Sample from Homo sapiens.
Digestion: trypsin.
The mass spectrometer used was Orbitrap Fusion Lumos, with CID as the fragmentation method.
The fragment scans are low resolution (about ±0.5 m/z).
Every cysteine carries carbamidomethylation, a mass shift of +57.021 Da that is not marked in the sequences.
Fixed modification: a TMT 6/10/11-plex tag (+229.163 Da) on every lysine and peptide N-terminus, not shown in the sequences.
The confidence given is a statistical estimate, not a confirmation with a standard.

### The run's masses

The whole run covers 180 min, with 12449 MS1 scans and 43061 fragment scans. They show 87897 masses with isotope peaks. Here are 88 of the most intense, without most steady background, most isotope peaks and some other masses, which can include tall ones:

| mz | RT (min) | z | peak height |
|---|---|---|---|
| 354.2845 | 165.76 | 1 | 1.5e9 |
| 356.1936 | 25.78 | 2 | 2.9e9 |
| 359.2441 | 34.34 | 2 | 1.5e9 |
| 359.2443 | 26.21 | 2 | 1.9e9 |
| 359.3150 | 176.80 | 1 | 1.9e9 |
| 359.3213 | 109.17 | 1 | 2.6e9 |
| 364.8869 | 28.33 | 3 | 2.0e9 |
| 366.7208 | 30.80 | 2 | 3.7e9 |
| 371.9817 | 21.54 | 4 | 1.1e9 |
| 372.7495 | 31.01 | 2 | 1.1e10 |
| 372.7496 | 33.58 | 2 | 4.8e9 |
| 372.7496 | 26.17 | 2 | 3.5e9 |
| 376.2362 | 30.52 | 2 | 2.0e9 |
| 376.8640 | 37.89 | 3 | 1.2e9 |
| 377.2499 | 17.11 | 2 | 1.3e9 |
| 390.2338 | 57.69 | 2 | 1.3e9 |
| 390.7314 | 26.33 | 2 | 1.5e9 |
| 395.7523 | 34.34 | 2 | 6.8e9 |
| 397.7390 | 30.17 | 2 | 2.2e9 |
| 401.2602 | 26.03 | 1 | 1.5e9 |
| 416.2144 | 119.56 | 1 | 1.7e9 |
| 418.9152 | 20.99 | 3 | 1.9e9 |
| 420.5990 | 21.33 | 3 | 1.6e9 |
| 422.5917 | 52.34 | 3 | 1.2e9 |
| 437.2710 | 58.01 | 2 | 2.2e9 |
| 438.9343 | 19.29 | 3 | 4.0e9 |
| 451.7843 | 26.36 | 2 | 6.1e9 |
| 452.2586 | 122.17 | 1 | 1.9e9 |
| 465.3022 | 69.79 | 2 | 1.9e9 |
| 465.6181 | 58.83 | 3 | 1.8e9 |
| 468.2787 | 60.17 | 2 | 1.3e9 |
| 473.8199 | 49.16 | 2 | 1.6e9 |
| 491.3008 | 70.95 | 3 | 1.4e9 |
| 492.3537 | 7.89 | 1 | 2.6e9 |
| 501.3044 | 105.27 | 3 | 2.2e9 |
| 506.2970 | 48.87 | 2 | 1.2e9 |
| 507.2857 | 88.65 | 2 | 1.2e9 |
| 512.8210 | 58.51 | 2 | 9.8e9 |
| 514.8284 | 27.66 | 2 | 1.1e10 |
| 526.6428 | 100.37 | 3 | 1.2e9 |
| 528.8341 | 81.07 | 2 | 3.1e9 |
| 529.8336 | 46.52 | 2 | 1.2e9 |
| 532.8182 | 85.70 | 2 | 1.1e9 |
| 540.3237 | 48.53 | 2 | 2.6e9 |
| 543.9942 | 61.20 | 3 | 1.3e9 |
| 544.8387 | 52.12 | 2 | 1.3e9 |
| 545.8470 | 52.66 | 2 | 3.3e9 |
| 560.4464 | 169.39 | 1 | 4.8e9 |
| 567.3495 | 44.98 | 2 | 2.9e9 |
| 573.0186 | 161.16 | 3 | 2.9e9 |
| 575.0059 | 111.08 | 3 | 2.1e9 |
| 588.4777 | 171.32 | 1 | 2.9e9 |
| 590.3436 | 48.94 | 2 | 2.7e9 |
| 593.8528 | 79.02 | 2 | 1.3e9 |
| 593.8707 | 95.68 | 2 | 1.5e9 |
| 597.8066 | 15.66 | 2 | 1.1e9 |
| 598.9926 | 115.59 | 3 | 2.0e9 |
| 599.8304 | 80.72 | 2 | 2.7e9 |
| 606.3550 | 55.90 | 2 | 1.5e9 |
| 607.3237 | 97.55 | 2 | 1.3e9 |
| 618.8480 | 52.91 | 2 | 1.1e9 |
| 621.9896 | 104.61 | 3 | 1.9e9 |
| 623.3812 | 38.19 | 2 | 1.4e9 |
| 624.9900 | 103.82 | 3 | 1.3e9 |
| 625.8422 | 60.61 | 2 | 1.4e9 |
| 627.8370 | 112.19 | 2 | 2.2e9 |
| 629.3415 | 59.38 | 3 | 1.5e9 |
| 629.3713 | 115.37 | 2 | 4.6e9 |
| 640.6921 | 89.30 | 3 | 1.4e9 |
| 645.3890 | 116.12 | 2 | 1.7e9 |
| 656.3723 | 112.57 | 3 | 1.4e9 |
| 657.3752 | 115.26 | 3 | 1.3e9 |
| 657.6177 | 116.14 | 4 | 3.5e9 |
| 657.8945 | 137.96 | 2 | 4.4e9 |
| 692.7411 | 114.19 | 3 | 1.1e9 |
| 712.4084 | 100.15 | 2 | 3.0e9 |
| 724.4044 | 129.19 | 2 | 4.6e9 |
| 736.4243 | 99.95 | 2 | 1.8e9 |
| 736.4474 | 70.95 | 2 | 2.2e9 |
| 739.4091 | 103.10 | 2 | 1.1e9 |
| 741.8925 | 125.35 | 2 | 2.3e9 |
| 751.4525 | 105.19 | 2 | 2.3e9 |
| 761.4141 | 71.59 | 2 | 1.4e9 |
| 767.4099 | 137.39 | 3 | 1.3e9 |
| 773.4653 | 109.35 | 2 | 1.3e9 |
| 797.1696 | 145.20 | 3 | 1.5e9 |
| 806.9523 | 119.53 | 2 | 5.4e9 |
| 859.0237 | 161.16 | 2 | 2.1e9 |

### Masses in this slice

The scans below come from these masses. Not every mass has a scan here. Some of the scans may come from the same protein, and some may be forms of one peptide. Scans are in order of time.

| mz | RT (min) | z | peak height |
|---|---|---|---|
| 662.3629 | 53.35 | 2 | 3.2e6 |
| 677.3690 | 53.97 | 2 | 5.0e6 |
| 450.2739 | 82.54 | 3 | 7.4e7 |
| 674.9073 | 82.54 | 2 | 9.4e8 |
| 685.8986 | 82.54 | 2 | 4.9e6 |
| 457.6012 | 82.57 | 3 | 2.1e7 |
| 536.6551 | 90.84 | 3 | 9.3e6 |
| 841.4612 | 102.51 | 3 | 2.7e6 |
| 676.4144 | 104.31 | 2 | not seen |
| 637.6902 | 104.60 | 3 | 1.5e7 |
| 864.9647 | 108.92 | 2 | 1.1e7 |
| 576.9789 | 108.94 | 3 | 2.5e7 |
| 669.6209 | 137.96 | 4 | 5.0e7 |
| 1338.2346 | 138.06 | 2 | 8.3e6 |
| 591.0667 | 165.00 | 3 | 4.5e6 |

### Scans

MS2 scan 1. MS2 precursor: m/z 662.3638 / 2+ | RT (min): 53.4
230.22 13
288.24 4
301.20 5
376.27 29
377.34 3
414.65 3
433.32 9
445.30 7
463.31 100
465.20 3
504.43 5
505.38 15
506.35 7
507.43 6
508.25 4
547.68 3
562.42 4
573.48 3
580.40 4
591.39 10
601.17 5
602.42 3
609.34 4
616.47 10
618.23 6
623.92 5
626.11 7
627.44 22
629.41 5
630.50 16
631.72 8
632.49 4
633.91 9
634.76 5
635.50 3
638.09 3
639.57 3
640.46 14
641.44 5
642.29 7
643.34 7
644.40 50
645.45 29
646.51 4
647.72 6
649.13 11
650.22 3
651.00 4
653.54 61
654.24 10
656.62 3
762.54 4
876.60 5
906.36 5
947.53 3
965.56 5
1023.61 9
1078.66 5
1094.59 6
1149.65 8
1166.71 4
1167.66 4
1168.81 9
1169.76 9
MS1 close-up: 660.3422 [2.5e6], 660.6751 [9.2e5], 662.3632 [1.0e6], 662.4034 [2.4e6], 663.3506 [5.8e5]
Candidate: AFNQSSTLAR
Match confidence: probable
Assignments:
  762.54 y7
  876.60 y8
  1023.61 y9
  301.20 b1
  562.42 b3
  965.56 b7
  1078.66 b8
  1149.65 b9
  616.47 y6-H2O
  947.53 b7-H2O
  653.54 precursor-H2O^2
  654.24 precursor-NH3^2

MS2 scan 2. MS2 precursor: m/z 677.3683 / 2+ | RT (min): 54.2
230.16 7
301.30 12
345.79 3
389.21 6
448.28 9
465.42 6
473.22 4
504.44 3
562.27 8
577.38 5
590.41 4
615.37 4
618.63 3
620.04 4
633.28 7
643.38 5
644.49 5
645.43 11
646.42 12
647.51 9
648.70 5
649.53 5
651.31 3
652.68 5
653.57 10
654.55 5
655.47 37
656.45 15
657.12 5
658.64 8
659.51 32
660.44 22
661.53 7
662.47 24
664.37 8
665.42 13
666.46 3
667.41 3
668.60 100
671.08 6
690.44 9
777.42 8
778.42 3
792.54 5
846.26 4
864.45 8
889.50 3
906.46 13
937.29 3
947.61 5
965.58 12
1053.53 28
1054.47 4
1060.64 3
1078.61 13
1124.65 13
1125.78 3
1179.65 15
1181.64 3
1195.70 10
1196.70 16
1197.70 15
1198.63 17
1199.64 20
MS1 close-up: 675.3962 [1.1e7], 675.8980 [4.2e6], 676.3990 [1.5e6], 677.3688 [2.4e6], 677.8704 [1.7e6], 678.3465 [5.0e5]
Candidate: AFNQSSTLTR
Match confidence: secure
Assignments:
  389.21 y3
  577.38 y5
  664.37 y6
  792.54 y7
  906.46 y8
  1053.53 y9
  301.30 b1
  448.28 b2
  562.27 b3
  690.44 b4
  777.42 b5
  864.45 b6
  965.58 b7
  1078.61 b8
  1179.65 b9
  473.22 y4-NH3
  646.42 y6-H2O
  889.50 y8-NH3
  947.61 b7-H2O
  1060.64 b8-H2O
  662.47 a4
  668.60 precursor-H2O^2
  778.42 b5+i
  1054.47 y9+i

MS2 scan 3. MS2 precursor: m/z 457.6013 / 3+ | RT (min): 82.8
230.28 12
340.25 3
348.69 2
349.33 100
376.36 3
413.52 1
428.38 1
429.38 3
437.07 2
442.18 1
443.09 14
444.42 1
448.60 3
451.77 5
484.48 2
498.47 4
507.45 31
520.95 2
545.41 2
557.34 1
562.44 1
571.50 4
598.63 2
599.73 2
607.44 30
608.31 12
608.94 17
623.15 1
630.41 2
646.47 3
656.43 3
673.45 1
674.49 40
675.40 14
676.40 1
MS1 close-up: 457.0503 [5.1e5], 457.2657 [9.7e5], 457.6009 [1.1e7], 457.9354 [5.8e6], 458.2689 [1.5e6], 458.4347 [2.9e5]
Candidate: TITELGEK with a sodium ion in place of a proton (+21.982 Da); the site is not settled
Match confidence: probable
Assignments:
  376.36 y1
  349.33 y4^2
  545.41 b3
  674.49 b4
  498.47 b7^2
  340.25 y4-H2O^2
  656.43 b4-H2O
  451.77 precursor-H2O^3
  675.40 b4+i

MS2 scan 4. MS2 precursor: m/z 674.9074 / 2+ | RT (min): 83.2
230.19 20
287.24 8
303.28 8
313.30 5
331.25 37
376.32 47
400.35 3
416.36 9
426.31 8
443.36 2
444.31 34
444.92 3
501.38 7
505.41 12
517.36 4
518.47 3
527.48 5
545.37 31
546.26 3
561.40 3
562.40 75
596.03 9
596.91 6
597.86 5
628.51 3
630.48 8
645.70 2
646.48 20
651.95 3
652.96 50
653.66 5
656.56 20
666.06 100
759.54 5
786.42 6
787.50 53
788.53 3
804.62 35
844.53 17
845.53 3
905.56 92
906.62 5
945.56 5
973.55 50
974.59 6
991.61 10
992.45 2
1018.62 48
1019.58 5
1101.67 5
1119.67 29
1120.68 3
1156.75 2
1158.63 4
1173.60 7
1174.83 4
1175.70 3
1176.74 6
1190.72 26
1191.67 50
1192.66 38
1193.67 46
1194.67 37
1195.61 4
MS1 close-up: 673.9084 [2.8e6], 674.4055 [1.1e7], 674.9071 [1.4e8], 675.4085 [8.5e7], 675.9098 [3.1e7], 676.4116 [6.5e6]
Candidate: TITELGEK
Match confidence: secure
Assignments:
  376.32 y1
  505.41 y2
  562.40 y3
  804.62 y5
  905.56 y6
  1018.62 y7
  331.25 b1
  444.31 b2
  545.37 b3
  787.50 b5
  844.53 b6
  973.55 b7
  786.42 y5-H2O
  426.31 b2-H2O
  527.48 b3-H2O
  656.56 b4-H2O
  303.28 a1
  416.36 a2
  517.36 a3
  646.48 a4
  759.54 a5
  945.56 a7
  666.06 precursor-H2O^2
  546.26 b3+i
  788.53 b5+i
  845.53 b6+i
  906.62 y6+i
  974.59 b7+i
  1019.58 y7+i

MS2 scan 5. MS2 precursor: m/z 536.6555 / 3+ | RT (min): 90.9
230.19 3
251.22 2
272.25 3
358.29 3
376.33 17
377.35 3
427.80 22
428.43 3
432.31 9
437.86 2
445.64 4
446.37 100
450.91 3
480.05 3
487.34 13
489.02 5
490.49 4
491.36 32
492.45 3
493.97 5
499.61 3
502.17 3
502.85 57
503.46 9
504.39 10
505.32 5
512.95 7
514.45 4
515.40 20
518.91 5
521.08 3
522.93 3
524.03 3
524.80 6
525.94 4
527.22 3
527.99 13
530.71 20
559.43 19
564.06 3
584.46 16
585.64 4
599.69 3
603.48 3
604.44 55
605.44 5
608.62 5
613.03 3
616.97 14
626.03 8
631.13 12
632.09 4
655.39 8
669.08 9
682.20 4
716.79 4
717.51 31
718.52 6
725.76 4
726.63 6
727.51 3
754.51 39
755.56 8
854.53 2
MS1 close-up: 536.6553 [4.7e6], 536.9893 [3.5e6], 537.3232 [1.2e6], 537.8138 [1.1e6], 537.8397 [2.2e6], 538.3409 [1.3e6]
Candidate: QPEAVHLLDK
Match confidence: secure
Assignments:
  376.33 y1
  491.36 y2
  604.44 y3
  717.51 y4
  854.53 y5
  427.80 y5^2
  512.95 y7^2
  626.03 y9^2
  584.46 b3
  655.39 b4
  754.51 b5
  446.37 b6^2
  502.85 b7^2
  559.43 b8^2
  616.97 b9^2 or y9-H2O^2
  530.71 precursor-H2O^3
  377.35 y1+i
  492.45 y2+i
  585.64 b3+i
  605.44 y3+i
  718.52 y4+i
  755.56 b5+i

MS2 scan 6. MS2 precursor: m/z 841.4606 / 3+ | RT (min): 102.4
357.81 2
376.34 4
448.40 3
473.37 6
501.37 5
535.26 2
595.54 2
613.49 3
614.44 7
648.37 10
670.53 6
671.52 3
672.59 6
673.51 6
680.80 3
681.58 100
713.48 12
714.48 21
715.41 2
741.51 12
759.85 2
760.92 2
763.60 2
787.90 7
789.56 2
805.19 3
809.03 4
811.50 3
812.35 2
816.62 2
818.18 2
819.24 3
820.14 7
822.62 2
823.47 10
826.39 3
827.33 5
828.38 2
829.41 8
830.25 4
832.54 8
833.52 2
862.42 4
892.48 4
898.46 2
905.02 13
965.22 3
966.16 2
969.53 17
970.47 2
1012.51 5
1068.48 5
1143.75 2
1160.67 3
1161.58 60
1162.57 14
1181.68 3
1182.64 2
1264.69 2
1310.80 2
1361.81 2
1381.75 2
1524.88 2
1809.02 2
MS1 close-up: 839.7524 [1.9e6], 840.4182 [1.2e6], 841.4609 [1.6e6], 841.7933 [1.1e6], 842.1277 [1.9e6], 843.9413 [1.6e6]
Candidate: LQVYEGGGQPPPQDLPGSPK
Match confidence: probable
Assignments:
  376.34 y1
  473.37 y2
  714.48 y5
  827.33 y6
  1264.69 y10
  1361.81 y11
  681.58 y11^2
  862.42 b5
  1161.58 b9
  1809.02 b15
  905.02 b15^2
  1143.75 b9-H2O
  828.38 y6+i
  1162.57 b9+i

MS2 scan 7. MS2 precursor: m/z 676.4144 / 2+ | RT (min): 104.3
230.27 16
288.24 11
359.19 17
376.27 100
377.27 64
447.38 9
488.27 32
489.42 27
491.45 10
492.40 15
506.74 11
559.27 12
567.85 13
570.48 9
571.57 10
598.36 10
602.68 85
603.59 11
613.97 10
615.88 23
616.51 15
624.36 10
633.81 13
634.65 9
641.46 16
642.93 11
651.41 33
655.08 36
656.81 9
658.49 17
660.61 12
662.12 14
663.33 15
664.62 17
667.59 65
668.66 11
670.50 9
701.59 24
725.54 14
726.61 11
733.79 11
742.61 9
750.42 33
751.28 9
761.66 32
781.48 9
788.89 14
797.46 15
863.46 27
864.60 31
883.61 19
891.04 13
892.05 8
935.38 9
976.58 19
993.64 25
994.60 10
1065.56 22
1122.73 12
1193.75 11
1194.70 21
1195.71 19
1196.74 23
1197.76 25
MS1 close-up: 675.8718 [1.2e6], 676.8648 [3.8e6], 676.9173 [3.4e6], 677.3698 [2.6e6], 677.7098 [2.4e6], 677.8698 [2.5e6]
Candidate: EEYVLLK
Match confidence: secure
Assignments:
  376.27 y1
  489.42 y2
  701.59 y4
  864.60 y5
  993.64 y6
  359.19 b1
  488.27 b2
  651.41 b3
  750.42 b4
  863.46 b5
  976.58 b6
  667.59 precursor-H2O^2
  751.28 b4+i
  994.60 y6+i

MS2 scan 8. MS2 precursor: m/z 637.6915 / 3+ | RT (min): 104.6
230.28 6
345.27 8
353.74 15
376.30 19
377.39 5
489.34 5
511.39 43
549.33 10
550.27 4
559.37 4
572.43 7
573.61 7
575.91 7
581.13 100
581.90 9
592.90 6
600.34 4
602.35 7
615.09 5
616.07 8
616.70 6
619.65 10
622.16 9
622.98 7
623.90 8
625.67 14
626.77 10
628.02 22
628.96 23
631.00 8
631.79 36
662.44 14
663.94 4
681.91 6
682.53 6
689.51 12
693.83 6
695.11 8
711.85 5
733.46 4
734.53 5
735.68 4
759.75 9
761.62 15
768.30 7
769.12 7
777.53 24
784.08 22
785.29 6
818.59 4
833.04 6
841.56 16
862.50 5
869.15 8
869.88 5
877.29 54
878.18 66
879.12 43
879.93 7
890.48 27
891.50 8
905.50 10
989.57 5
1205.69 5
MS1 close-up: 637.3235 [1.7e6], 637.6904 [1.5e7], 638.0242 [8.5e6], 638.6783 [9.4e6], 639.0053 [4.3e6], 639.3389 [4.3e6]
Candidate: DGFLVEVSESSRK
Match confidence: secure
Assignments:
  376.30 y1
  619.65 y3
  353.74 y4^2
  511.39 y7^2
  575.91 y8^2
  625.67 y9^2
  784.08 y12^2
  345.27 b1
  549.33 b3
  662.44 b4
  761.62 b5
  890.48 b6
  989.57 b7
  1205.69 b9
  689.51 y4-NH3
  818.59 y5-NH3
  905.50 y6-NH3
  733.46 a5
  631.79 precursor-H2O^3
  377.39 y1+i
  550.27 b3+i
  891.50 b6+i

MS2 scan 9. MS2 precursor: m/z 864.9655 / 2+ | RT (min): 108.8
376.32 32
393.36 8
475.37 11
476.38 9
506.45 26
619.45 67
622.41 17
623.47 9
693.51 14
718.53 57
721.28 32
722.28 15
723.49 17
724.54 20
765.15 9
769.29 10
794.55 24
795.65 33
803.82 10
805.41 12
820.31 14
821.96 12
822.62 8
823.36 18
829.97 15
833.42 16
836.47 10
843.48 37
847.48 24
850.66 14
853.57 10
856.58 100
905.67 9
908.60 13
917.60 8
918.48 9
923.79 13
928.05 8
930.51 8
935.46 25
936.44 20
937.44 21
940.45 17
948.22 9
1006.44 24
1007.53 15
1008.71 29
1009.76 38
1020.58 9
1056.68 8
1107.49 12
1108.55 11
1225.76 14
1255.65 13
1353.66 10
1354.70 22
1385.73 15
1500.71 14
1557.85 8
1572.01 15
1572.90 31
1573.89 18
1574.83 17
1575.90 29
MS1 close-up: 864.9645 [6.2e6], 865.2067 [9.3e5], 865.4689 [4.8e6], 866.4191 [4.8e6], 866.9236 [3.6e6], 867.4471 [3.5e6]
Candidate: DCSETLATFVK
Match confidence: secure
Assignments:
  376.32 y1
  475.37 y2
  622.41 y3
  723.49 y4
  794.55 y5
  1008.71 y7
  721.28 b4
  935.46 b6
  1006.44 b7
  1107.49 b8
  1353.66 b10
  917.60 b6-H2O
  623.47 y3+i
  722.28 b4+i
  1007.53 b7+i

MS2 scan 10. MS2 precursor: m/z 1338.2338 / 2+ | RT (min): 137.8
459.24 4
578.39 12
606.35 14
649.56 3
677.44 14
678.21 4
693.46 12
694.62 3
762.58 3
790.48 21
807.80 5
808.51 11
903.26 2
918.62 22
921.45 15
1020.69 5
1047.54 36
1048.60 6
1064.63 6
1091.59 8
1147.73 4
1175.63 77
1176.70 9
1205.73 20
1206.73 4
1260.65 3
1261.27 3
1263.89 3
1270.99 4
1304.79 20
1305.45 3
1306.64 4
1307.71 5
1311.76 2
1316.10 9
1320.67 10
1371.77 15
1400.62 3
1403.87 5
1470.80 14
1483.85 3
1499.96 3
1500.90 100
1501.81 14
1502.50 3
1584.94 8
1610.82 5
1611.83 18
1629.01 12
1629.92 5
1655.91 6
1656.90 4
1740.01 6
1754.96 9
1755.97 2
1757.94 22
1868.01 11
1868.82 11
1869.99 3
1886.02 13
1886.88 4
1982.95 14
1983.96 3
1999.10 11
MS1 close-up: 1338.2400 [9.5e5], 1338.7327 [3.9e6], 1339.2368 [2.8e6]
Candidate: ASAFALQEQPVVNAVIDDTTK
Match confidence: secure
Assignments:
  578.39 y3
  693.46 y4
  808.51 y5
  921.45 y6
  1020.69 y7
  1091.59 y8
  1205.73 y9
  1304.79 y10
  1403.87 y11
  1500.90 y12
  1629.01 y13
  1757.94 y14
  1886.02 y15
  1999.10 y16
  459.24 b3
  606.35 b4
  677.44 b5
  790.48 b6
  918.62 b7
  1047.54 b8
  1175.63 b9
  1371.77 b11
  1470.80 b12
  1584.94 b13
  1655.91 b14
  1754.96 b15
  1982.95 b17
  1483.85 y12-NH3
  1610.82 y13-H2O
  1611.83 y13-NH3
  1740.01 y14-H2O
  762.58 a6
  1147.73 a9
  1868.01 b16 or y15-H2O
  694.62 y4+i
  1048.60 b8+i
  1176.70 b9+i
  1206.73 y9+i
  1501.81 y12+i
  1629.92 y13+i
  1656.90 b14+i
  1755.97 b15+i
  1886.88 y15+i
  1983.96 b17+i

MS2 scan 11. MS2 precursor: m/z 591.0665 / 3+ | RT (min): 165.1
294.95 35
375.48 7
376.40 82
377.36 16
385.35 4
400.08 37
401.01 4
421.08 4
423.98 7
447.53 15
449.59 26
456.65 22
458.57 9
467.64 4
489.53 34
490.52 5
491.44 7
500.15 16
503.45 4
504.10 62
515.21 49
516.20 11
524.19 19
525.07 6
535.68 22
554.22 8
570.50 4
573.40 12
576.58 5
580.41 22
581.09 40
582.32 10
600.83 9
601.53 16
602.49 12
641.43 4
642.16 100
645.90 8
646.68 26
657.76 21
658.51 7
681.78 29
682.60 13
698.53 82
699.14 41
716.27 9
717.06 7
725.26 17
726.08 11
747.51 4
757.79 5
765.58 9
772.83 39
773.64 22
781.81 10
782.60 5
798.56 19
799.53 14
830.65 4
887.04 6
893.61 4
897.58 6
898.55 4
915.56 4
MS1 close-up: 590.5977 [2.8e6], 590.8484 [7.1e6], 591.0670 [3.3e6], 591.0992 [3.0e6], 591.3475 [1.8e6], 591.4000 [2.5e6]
Candidate: LPGLGIIIYLLK
Match confidence: probable
Assignments:
  376.40 y1
  489.53 y2
  765.58 y4
  893.61 b7
  447.53 b7^2
  504.10 b8^2
  642.16 b10^2
  698.53 b11^2
  747.51 y4-H2O
  377.36 y1+i
  490.52 y2+i

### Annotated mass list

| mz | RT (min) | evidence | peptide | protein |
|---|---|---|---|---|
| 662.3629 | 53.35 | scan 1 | AFNQSSTLAR | ZNF724 |
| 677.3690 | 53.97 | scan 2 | AFNQSSTLTR | ZNF724 (or a close relative) |
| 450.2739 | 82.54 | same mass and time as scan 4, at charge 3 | TITELGEK | DLST |
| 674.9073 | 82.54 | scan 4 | TITELGEK | DLST |
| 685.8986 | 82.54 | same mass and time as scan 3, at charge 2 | TITELGEK, carrying a sodium ion in place of a proton (+21.982 Da) at an undetermined site | DLST |
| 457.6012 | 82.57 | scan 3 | TITELGEK and a sodium ion in place of a proton (+21.982 Da), position not fixed by the fragments | DLST |
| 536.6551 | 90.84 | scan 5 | QPEAVHLLDK | NUP205 |
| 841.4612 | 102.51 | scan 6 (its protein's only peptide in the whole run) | LQVYEGGGQPPPQDLPGSPK | KIF18B (rests on one peptide) |
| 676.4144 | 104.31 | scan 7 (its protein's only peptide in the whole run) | EEYVLLK | ESRRA (rests on one peptide) |
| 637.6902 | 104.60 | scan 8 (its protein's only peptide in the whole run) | DGFLVEVSESSRK | ABR (rests on one peptide) |
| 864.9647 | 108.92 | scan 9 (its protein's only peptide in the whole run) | DCSETLATFVK | RHBDF2 (rests on one peptide) |
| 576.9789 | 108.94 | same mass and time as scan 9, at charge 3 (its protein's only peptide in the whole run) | DCSETLATFVK | RHBDF2 (rests on one peptide) |
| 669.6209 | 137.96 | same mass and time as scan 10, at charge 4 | ASAFALQEQPVVNAVIDDTTK | DLST |
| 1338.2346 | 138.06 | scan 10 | ASAFALQEQPVVNAVIDDTTK | DLST |
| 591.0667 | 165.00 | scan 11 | LPGLGIIIYLLK | NUP205 |

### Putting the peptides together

- Scans 1 and 2: 2 peptides of Zinc finger protein 724 (ZNF724, A8MTY0). These scans cover residues 290-299 and 514-523 of its 619 residues. 1 of the peptides could also come from a close relative.
- Scans 3, 4 and 10: 2 peptides of Dihydrolipoyllysine-residue succinyltransferase component of 2-oxoglutarate dehydrogenase complex, mitochondrial (DLST, P36957). These scans cover residues 287-307 and 346-353 of its 453 residues.
- Scans 5 and 11: 2 peptides of Nuclear pore complex protein Nup205 (NUP205, Q92621). These scans cover residues 32-41 and 1809-1820 of its 2012 residues.